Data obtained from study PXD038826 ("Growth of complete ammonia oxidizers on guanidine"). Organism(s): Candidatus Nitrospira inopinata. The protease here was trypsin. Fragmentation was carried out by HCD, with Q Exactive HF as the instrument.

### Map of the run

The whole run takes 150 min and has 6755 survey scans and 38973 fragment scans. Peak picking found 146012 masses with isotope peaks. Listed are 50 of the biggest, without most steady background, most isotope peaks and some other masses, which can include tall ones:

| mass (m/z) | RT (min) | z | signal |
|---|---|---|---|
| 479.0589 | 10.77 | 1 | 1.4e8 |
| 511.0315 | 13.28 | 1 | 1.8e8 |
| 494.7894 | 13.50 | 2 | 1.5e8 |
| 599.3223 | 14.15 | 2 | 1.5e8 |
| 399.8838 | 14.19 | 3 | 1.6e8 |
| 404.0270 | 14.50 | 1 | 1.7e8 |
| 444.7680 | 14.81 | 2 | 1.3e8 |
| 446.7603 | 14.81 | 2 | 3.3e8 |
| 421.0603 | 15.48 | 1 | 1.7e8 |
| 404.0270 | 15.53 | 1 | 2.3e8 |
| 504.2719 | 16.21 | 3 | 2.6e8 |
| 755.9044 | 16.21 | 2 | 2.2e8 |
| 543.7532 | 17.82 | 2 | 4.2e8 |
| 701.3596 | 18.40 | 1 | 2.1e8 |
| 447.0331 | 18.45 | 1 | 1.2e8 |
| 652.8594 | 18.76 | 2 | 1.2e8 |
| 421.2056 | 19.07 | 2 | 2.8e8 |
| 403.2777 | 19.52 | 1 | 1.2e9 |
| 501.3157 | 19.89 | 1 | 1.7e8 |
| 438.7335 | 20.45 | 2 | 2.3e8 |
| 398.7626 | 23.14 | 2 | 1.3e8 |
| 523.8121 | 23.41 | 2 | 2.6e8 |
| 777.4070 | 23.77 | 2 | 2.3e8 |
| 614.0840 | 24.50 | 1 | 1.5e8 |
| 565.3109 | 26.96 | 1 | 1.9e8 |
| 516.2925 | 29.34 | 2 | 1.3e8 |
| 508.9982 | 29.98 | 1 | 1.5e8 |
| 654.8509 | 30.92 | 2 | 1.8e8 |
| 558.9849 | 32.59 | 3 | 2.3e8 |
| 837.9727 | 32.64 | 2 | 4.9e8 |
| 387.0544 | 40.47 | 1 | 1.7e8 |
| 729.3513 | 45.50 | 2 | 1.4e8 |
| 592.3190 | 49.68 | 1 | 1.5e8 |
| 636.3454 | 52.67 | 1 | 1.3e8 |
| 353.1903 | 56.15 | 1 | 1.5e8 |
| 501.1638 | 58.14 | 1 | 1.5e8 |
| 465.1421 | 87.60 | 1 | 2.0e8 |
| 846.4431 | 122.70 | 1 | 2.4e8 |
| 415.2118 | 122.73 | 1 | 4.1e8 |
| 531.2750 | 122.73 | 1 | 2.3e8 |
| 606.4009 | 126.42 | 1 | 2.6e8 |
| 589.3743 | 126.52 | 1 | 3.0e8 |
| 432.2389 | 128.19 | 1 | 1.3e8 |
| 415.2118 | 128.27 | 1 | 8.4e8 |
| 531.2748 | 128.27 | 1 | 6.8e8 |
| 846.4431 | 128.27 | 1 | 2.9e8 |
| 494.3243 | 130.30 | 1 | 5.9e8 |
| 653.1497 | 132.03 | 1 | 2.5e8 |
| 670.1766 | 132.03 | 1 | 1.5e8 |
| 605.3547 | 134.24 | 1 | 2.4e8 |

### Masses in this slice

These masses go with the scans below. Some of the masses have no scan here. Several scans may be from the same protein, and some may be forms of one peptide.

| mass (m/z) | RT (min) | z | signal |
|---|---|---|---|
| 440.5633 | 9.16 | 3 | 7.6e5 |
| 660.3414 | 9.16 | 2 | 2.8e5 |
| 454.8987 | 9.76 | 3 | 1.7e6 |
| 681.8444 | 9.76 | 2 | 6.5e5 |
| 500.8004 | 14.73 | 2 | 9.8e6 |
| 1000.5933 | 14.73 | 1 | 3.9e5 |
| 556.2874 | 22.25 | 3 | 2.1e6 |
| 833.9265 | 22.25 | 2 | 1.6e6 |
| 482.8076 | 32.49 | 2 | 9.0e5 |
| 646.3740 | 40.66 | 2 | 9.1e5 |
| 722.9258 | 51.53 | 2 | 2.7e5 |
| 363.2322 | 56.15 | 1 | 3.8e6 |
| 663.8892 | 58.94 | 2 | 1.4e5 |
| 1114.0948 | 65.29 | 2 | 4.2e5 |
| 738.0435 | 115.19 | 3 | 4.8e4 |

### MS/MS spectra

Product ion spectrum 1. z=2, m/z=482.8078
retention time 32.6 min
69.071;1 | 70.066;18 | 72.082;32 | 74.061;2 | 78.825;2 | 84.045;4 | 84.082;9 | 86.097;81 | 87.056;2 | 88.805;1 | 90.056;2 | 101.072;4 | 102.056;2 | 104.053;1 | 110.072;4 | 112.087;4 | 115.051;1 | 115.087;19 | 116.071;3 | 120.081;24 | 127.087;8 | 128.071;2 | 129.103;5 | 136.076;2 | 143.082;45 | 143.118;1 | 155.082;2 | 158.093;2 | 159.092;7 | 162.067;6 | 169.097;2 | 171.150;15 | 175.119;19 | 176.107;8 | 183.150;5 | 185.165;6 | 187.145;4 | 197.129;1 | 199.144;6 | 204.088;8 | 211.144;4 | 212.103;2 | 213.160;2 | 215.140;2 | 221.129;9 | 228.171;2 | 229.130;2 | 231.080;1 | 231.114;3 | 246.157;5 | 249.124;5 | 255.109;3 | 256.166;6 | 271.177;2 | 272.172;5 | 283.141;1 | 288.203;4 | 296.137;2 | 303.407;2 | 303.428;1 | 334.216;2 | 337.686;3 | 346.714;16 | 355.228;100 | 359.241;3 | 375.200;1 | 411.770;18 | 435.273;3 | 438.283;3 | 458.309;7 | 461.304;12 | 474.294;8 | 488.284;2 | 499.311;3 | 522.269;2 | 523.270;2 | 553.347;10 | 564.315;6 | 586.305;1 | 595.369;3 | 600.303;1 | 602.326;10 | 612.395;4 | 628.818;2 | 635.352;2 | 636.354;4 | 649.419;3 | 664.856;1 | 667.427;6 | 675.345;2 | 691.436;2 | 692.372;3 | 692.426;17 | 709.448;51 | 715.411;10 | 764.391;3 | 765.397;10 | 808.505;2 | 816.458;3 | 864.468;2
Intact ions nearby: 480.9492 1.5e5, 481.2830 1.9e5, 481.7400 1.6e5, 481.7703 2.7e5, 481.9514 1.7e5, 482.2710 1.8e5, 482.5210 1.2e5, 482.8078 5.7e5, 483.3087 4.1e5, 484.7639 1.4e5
Sequence: (+43.01)-VIPLARPR, 90%
Matched peaks: {"175.12": "y1", "272.17": "y2", "499.31": "y4", "612.40": "y5", "709.45": "y6", "355.23": "y6(2+)", "411.77": "y7(2+)", "143.08": "b1", "256.17": "b2", "158.09": "y1-NH3", "595.37": "y5-NH3", "692.43": "y6-NH3", "346.71": "y6-NH3(2+)", "115.09": "a1", "228.17": "a2", "474.29": "precursor-NH3(2+)", "183.15": "int IP-CO", "211.14": "int IP", "438.28": "int PLAR", "70.07": "P immonium", "72.08": "V immonium", "86.10": "L/I immonium", "112.09": "R-NH3 immonium"}

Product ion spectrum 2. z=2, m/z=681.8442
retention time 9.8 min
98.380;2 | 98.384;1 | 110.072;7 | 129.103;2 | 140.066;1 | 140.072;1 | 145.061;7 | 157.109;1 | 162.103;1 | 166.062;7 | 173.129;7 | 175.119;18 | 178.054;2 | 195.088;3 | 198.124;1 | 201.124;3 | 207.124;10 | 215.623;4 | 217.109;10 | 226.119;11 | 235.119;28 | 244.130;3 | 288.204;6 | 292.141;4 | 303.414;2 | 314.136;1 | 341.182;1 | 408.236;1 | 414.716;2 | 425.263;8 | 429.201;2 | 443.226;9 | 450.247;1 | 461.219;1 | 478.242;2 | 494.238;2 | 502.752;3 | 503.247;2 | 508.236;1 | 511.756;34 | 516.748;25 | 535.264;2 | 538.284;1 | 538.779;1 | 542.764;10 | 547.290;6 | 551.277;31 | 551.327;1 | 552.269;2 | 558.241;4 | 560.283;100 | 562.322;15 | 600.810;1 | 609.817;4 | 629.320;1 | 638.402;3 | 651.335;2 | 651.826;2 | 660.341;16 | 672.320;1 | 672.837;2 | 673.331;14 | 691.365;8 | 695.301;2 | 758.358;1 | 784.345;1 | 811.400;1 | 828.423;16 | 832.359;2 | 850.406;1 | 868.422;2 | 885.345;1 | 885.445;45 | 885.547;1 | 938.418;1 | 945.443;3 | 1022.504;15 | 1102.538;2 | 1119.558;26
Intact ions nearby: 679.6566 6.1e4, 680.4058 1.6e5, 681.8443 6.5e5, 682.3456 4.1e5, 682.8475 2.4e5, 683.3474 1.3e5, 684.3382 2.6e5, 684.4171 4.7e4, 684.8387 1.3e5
Sequence: (+43.01)-TVPHGHEHHLR, 90%
Matched peaks: {"175.12": "y1", "288.20": "y2", "425.26": "y3", "562.32": "y4", "691.37": "y5", "828.42": "y6", "414.72": "y6(2+)", "885.45": "y7", "443.23": "y7(2+)", "1022.50": "y8", "511.76": "y8(2+)", "1119.56": "y9", "560.28": "y9(2+)", "609.82": "y10(2+)", "145.06": "b1", "244.13": "b2", "341.18": "b3", "478.24": "b4", "535.26": "b5", "672.32": "b6", "938.42": "b8", "157.11": "y1-H2O", "408.24": "y3-NH3", "811.40": "y6-NH3", "868.42": "y7-NH3", "502.75": "y8-H2O(2+)", "503.25": "y8-NH3(2+)", "1102.54": "y9-NH3", "551.28": "y9-H2O(2+)", "600.81": "y10-H2O(2+)", "226.12": "b2-H2O", "450.25": "a4", "672.84": "precursor-H2O(2+)", "673.33": "precursor-NH3(2+)", "195.09": "int HG", "207.12": "int PH-CO", "235.12": "int PH", "292.14": "int PHG", "429.20": "int PHGH", "558.24": "int PHGHE", "695.30": "int PHGHEH", "110.07": "H immonium"}

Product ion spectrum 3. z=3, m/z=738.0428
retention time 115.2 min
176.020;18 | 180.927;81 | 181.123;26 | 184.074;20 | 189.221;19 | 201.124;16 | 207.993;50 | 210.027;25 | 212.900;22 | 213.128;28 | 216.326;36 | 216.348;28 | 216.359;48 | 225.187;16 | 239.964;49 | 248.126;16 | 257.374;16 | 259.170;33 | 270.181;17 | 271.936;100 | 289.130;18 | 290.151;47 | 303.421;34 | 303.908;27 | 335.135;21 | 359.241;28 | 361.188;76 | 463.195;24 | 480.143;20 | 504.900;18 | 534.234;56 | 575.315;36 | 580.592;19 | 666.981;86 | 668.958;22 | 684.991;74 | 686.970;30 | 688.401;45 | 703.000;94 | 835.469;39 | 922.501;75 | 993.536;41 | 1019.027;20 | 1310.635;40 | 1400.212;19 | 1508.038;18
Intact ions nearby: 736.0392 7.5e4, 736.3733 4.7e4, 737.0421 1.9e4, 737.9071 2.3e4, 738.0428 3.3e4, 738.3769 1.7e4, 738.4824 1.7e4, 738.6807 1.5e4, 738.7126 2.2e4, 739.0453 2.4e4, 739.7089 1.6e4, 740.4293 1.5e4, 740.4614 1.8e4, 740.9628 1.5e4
Sequence: (+43.01)-GSFQAVGLVMDAASFLSELAR, 80%
Matched peaks: {"359.24": "y3", "575.32": "y5", "688.40": "y6", "835.47": "y7", "922.50": "y8", "993.54": "y9", "1310.64": "y12", "335.14": "b3", "463.20": "b4", "534.23": "b5", "270.18": "int VGL"}

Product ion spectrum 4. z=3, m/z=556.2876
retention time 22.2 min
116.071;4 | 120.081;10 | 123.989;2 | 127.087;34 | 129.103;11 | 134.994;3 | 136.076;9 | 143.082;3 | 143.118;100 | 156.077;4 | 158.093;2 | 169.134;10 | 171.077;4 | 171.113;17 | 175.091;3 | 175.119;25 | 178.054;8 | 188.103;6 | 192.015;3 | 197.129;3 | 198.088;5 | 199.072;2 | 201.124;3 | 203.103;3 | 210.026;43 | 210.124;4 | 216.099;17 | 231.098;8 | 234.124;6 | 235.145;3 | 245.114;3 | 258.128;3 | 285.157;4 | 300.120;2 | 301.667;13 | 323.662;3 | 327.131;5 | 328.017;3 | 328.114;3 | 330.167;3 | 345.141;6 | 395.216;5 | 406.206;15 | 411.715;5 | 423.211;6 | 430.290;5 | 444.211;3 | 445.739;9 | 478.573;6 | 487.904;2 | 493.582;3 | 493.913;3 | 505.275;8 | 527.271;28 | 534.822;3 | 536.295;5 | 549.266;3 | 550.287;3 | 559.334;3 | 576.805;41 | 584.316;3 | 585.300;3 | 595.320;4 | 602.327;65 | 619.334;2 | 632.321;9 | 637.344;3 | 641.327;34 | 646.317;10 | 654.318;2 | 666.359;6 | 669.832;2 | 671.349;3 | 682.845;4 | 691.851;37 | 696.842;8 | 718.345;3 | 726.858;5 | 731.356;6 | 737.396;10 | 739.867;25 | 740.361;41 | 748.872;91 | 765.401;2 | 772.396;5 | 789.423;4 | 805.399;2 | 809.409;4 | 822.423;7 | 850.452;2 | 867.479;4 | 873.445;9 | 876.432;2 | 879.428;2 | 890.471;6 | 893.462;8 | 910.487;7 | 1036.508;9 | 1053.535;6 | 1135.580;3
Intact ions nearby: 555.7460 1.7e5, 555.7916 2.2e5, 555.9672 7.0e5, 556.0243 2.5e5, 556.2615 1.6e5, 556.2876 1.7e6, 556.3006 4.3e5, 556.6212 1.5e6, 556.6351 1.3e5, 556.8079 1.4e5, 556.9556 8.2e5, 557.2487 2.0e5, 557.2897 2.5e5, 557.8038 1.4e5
Sequence: GINTEVYTTEEVRR, 99%
Matched peaks: {"175.12": "y1", "430.29": "y3", "559.33": "y4", "789.42": "y6", "395.22": "y6(2+)", "890.47": "y7", "445.74": "y7(2+)", "1053.54": "y8", "527.27": "y8(2+)", "576.81": "y9(2+)", "641.33": "y10(2+)", "691.85": "y11(2+)", "748.87": "y12(2+)", "171.11": "b2", "285.16": "b3", "158.09": "y1-NH3", "671.35": "y5-NH3", "772.40": "y6-NH3", "873.45": "y7-NH3", "1036.51": "y8-NH3", "1135.58": "y9-NH3", "632.32": "y10-H2O(2+)", "682.85": "y11-H2O(2+)", "739.87": "y12-H2O(2+)", "740.36": "y12-NH3(2+)", "143.12": "a2", "550.29": "precursor-H2O(3+)", "188.10": "int NT-CO", "198.09": "int NT-H2O", "203.10": "int TT", "216.10": "int NT", "231.10": "int TE", "327.13": "int NTE-H2O", "330.17": "int TEV", "345.14": "int NTE", "444.21": "int NTEV", "136.08": "Y immonium"}

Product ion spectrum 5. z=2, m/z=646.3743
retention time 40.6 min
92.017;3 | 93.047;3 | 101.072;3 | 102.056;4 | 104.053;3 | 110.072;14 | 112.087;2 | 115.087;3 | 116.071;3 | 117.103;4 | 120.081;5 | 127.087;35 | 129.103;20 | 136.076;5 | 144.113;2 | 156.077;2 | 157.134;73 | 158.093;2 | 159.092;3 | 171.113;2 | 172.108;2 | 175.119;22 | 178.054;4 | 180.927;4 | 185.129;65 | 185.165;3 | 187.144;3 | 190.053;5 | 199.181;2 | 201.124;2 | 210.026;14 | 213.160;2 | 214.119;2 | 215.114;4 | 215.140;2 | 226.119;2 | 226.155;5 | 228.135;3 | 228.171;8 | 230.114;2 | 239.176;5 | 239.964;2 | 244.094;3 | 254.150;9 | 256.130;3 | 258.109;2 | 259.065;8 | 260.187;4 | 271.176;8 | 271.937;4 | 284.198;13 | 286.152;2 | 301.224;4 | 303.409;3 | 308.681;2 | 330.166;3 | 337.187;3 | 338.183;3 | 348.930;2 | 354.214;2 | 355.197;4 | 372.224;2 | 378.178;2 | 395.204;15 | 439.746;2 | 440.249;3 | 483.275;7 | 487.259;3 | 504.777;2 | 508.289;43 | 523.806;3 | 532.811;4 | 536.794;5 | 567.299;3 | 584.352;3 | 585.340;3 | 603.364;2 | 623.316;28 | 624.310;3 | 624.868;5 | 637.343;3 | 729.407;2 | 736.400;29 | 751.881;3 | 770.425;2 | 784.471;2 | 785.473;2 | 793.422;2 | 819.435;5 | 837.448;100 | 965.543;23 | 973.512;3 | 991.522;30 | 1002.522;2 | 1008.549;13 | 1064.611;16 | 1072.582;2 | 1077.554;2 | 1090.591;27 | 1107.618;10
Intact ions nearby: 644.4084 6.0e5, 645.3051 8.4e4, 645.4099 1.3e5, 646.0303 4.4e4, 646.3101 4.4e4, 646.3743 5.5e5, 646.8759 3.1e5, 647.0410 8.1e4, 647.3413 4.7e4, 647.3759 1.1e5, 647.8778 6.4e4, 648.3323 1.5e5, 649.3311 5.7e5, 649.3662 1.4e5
Sequence: AIVK(+43.01)TLDLGYR, 90%
Matched peaks: {"175.12": "y1", "338.18": "y2", "395.20": "y3", "508.29": "y4", "623.32": "y5", "736.40": "y6", "837.45": "y7", "1008.55": "y8", "504.78": "y8(2+)", "1107.62": "y9", "185.13": "b2", "284.20": "b3", "158.09": "y1-NH3", "378.18": "y3-NH3", "819.44": "y7-H2O", "991.52": "y8-NH3", "1090.59": "y9-NH3", "157.13": "a2", "171.11": "int LG", "185.17": "int IV-CO", "187.14": "int TL-CO", "213.16": "int IV", "215.14": "int TL", "271.18": "int VK(+43.01)", "330.17": "int TLD", "354.21": "int VK(+43.01)T-H2O", "372.22": "int VK(+43.01)T", "112.09": "R-NH3 immonium", "136.08": "Y immonium"}

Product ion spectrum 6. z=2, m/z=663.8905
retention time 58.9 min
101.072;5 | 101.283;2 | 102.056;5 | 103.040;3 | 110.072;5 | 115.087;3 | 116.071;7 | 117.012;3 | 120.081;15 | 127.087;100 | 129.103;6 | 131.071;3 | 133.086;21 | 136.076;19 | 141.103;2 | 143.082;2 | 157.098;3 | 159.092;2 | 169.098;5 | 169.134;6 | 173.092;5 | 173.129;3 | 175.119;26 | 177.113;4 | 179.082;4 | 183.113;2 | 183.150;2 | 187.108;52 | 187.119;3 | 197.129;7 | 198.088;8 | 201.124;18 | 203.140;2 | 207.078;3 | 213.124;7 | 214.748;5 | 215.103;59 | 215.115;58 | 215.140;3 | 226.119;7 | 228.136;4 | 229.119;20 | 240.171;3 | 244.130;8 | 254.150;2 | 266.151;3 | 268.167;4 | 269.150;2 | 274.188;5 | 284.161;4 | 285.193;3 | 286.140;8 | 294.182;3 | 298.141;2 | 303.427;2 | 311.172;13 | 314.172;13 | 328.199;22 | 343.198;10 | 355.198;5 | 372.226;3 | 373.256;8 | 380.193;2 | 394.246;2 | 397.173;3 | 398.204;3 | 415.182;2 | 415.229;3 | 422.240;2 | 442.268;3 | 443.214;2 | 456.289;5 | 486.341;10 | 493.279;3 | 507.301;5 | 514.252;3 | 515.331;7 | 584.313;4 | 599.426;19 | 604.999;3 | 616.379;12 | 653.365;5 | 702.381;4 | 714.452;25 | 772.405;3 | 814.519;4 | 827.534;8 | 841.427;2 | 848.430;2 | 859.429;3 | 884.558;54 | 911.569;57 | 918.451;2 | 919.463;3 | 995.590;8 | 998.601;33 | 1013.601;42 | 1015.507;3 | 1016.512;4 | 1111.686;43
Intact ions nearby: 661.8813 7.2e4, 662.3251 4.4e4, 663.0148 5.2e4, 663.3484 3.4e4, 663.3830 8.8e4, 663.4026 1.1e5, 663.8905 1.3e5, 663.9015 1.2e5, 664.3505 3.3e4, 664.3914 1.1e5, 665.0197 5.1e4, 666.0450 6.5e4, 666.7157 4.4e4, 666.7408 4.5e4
Sequence: DVVEGIDILVVR, 99%
Matched peaks: {"175.12": "y1", "274.19": "y2", "373.26": "y3", "486.34": "y4", "599.43": "y5", "714.45": "y6", "827.53": "y7", "884.56": "y8", "1013.60": "y9", "507.30": "y9(2+)", "215.10": "b2", "314.17": "b3", "443.21": "b4", "841.43": "b8", "995.59": "y9-H2O", "187.11": "a2", "286.14": "int VEG", "415.18": "int EGID", "102.06": "E immonium"}

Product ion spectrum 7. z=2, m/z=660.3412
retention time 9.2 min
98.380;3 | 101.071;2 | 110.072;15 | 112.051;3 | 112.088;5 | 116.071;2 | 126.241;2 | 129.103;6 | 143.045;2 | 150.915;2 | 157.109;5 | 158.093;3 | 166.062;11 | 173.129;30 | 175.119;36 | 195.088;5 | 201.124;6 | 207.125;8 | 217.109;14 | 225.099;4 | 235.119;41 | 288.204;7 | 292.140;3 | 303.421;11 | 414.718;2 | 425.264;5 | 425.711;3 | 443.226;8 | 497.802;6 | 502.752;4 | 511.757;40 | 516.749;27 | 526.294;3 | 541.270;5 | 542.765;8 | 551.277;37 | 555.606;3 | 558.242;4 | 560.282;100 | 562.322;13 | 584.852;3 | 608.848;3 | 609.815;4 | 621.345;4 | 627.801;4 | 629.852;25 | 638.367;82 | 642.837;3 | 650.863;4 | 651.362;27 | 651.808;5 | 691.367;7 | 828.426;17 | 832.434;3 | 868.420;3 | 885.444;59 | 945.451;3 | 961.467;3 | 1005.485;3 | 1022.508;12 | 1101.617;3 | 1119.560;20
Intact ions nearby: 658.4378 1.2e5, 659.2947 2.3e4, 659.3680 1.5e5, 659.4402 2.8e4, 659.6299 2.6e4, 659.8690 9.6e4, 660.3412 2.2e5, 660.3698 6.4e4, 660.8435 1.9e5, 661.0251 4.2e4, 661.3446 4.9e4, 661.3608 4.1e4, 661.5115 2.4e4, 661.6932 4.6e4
Compared with scan 2, this peptide measures about 43.01 Da lighter. Recurring here: scan 2's y6(2+), y7, y7(2+), y8, y8(2+), y9, y9(2+) and y10(2+). Shifted by that mass: scan 2's b2 to 201.12.
Sequence: TVPHGHEHHLR, 99%
Matched peaks: {"175.12": "y1", "288.20": "y2", "425.26": "y3", "562.32": "y4", "691.37": "y5", "828.43": "y6", "414.72": "y6(2+)", "885.44": "y7", "443.23": "y7(2+)", "1022.51": "y8", "511.76": "y8(2+)", "1119.56": "y9", "560.28": "y9(2+)", "609.82": "y10(2+)", "201.12": "b2", "516.75": "b9(2+)", "157.11": "y1-H2O", "158.09": "y1-NH3", "868.42": "y7-NH3", "1005.49": "y8-NH3", "502.75": "y8-H2O(2+)", "551.28": "y9-H2O(2+)", "173.13": "a2", "195.09": "int HG", "207.13": "int PH-CO", "235.12": "int PH", "292.14": "int PHG", "558.24": "int PHGHE", "110.07": "H immonium", "112.09": "R-NH3 immonium"}

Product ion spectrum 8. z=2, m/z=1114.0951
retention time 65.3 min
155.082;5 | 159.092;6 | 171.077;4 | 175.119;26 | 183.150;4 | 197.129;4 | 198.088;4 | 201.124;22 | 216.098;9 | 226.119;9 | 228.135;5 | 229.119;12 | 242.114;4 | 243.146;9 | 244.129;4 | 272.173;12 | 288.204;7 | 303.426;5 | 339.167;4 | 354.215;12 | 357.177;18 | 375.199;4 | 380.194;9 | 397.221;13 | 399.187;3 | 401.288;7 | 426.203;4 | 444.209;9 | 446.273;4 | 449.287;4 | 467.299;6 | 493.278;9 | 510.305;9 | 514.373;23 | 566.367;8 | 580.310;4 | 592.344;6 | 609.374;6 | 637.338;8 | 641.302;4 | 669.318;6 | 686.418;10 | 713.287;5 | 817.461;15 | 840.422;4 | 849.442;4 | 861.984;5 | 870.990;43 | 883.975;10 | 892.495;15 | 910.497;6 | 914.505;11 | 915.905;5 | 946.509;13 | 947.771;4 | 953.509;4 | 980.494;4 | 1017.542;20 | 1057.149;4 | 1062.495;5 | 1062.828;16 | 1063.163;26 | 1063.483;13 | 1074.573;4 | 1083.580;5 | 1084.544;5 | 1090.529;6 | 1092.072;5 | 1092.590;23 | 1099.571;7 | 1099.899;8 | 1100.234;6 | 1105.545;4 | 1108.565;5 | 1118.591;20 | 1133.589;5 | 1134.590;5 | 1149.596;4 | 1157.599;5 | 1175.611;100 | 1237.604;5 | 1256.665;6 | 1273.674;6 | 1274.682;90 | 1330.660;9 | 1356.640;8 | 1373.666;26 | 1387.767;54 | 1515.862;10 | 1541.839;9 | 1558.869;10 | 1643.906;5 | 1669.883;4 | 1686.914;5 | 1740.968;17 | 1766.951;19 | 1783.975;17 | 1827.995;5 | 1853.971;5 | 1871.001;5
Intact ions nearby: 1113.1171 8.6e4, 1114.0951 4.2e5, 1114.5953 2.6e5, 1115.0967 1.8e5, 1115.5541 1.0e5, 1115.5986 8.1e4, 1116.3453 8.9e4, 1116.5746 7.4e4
Sequence: DIQSPGAK(+43.01)IVGTAEMGDIILR, 90%
Matched peaks: {"175.12": "y1", "288.20": "y2", "401.29": "y3", "514.37": "y4", "686.42": "y6", "817.46": "y7", "946.51": "y8", "1017.54": "y9", "1118.59": "y10", "1175.61": "y11", "1274.68": "y12", "1387.77": "y13", "1558.87": "y14", "1686.91": "y16", "1783.98": "y17", "892.50": "y17(2+)", "1871.00": "y18", "229.12": "b2", "357.18": "b3", "444.21": "b4", "669.32": "b7", "840.42": "b8", "953.51": "b9", "1157.60": "y11-H2O", "1256.67": "y12-H2O", "1541.84": "y14-NH3", "1669.88": "y16-NH3", "1766.95": "y17-NH3", "883.98": "y17-NH3(2+)", "1853.97": "y18-NH3", "339.17": "b3-H2O", "426.20": "b4-H2O", "201.12": "a2", "155.08": "int PG", "198.09": "int QS-H2O", "216.10": "int QS", "226.12": "int PGA", "242.11": "int SPG", "243.15": "int AK(+43.01)", "397.22": "int PGAK(+43.01)", "510.31": "int PGAK(+43.01)I", "609.37": "int PGAK(+43.01)IV"}

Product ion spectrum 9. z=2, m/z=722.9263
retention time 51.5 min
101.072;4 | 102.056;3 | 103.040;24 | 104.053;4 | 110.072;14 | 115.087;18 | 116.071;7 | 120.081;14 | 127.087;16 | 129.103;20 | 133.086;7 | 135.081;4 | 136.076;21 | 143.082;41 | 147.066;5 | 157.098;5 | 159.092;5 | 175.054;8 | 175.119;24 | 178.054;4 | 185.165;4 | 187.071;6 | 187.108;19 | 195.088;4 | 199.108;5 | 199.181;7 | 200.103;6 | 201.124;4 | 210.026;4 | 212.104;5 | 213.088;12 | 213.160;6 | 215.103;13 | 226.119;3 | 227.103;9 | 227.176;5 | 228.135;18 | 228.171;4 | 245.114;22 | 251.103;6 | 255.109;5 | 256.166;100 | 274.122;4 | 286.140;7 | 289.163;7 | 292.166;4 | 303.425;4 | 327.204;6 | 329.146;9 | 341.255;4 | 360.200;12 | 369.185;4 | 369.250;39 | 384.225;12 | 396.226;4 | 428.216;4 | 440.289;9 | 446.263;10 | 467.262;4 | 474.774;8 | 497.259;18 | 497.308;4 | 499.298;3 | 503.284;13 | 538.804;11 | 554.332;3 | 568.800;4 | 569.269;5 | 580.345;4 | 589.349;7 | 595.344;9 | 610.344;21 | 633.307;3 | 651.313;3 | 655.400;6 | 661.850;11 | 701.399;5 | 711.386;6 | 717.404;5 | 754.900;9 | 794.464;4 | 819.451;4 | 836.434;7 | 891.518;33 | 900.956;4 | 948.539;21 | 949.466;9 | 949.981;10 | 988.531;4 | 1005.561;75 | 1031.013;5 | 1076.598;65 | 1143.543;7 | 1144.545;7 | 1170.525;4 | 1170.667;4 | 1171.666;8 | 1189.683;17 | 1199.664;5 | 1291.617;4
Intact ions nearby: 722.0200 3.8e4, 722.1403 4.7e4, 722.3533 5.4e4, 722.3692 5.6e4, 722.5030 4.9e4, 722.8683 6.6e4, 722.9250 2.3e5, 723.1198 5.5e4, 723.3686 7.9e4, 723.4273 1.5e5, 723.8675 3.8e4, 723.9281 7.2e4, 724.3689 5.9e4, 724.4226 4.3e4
Sequence: (+43.01)-VLLAGGPAIIHAGGR, 85%
Matched peaks: {"175.12": "y1", "289.16": "y3", "360.20": "y4", "497.26": "y5", "610.34": "y6", "794.46": "y8", "891.52": "y9", "446.26": "y9(2+)", "948.54": "y10", "474.77": "y10(2+)", "1005.56": "y11", "503.28": "y11(2+)", "1076.60": "y12", "538.80": "y12(2+)", "1189.68": "y13", "595.34": "y13(2+)", "143.08": "b1", "256.17": "b2", "369.25": "b3", "440.29": "b4", "497.31": "b5", "554.33": "b6", "988.53": "y11-NH3", "115.09": "a1", "228.17": "a2", "341.26": "a3", "199.18": "int LL-CO", "212.10": "int GGP", "226.12": "int GPA", "227.18": "int LL", "110.07": "H immonium"}

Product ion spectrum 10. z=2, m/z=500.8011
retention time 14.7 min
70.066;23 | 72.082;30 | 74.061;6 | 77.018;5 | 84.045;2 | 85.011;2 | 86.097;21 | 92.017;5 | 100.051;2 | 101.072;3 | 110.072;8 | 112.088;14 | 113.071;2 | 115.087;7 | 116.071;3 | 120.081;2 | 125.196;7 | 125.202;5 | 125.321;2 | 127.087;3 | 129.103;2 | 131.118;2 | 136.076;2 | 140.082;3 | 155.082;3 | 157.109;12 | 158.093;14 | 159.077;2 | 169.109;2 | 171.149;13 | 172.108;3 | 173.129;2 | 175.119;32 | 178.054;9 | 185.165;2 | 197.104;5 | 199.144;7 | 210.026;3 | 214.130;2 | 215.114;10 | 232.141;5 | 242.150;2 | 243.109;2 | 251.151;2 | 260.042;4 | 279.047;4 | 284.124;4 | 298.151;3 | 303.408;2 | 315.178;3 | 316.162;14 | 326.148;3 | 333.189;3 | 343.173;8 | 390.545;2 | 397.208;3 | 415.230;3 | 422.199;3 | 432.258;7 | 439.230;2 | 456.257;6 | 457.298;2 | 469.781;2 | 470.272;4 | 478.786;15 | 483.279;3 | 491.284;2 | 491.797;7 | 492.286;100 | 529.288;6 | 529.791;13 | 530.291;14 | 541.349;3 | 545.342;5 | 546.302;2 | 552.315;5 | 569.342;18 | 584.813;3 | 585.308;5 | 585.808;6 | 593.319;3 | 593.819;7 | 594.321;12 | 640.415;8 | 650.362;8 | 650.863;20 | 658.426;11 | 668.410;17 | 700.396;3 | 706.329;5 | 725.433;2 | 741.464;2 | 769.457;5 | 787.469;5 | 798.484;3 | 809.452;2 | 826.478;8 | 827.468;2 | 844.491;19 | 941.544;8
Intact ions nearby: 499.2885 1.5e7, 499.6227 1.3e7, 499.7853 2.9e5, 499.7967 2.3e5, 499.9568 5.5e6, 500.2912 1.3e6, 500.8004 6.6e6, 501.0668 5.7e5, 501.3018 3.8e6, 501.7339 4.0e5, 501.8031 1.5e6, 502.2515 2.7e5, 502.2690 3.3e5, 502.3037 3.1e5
Sequence: RGELIVTGR, 99%
Matched peaks: {"175.12": "y1", "232.14": "y2", "333.19": "y3", "432.26": "y4", "545.34": "y5", "658.43": "y6", "787.47": "y7", "844.49": "y8", "214.13": "b2", "343.17": "b3", "456.26": "b4", "569.34": "b5", "668.41": "b6", "769.46": "b7", "826.48": "b8", "157.11": "y1-H2O", "158.09": "y1-NH3", "215.11": "y2-NH3", "316.16": "y3-NH3", "415.23": "y4-NH3", "640.42": "y6-H2O", "827.47": "y8-NH3", "197.10": "b2-NH3", "326.15": "b3-NH3", "439.23": "b4-NH3", "552.32": "b5-NH3", "809.45": "b8-NH3", "315.18": "a3", "541.35": "a5", "741.46": "a7", "798.48": "a8", "491.80": "precursor-H2O(2+)", "492.29": "precursor-NH3(2+)", "159.08": "int TG", "72.08": "V immonium", "74.06": "T immonium", "84.05": "E-H2O immonium", "86.10": "L/I immonium", "112.09": "R-NH3 immonium"}

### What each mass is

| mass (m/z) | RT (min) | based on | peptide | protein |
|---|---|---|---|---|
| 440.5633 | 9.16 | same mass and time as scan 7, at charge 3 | TVPHGHEHHLR | ornithine cyclodeaminase (A0A0S4KQA3) |
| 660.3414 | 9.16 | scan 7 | TVPHGHEHHLR | ornithine cyclodeaminase (A0A0S4KQA3) |
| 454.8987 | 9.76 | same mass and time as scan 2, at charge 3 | (+43.01)-TVPHGHEHHLR | ornithine cyclodeaminase (A0A0S4KQA3) |
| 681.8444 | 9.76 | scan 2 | (+43.01)-TVPHGHEHHLR | ornithine cyclodeaminase (A0A0S4KQA3) |
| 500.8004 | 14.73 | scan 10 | RGELIVTGR | ornithine cyclodeaminase (A0A0S4KQA3) |
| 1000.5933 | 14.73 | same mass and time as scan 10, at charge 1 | RGELIVTGR | ornithine cyclodeaminase (A0A0S4KQA3) |
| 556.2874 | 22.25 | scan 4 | GINTEVYTTEEVRR | leuB |
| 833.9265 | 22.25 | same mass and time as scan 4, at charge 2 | GINTEVYTTEEVRR | leuB |
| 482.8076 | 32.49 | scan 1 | (+43.01)-VIPLARPR | ornithine cyclodeaminase (A0A0S4KQA3) |
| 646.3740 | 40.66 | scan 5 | AIVK(+43.01)TLDLGYR | leuB |
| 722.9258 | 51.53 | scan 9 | (+43.01)-VLLAGGPAIIHAGGR | ornithine cyclodeaminase (A0A0S4KQA3) |
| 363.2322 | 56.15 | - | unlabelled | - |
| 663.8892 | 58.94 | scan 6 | DVVEGIDILVVR | leuB |
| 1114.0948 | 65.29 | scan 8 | DIQSPGAK(+43.01)IVGTAEMGDIILR | leuB |
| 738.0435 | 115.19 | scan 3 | (+43.01)-GSFQAVGLVMDAASFLSELAR (uncertain) | ornithine cyclodeaminase (A0A0S4KQA3), if the peptide is right |

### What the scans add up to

- Scans 1, 2, 7, 9 and 10: 4 peptides of ornithine cyclodeaminase (NITINOP_1206, A0A0S4KQA3, Candidatus Nitrospira). These scans cover residues 145-153, 158-165, 210-224 and 268-278 of its 414 residues. Scan 3 may belong here too.
- Scans 4, 5, 6 and 8: 4 peptides of 3-isopropylmalate dehydrogenase (leuB, A0A0S4KTR1, Candidatus Nitrospira). These scans cover residues 123-134, 158-171, 321-331 and 334-354 of its 357 residues.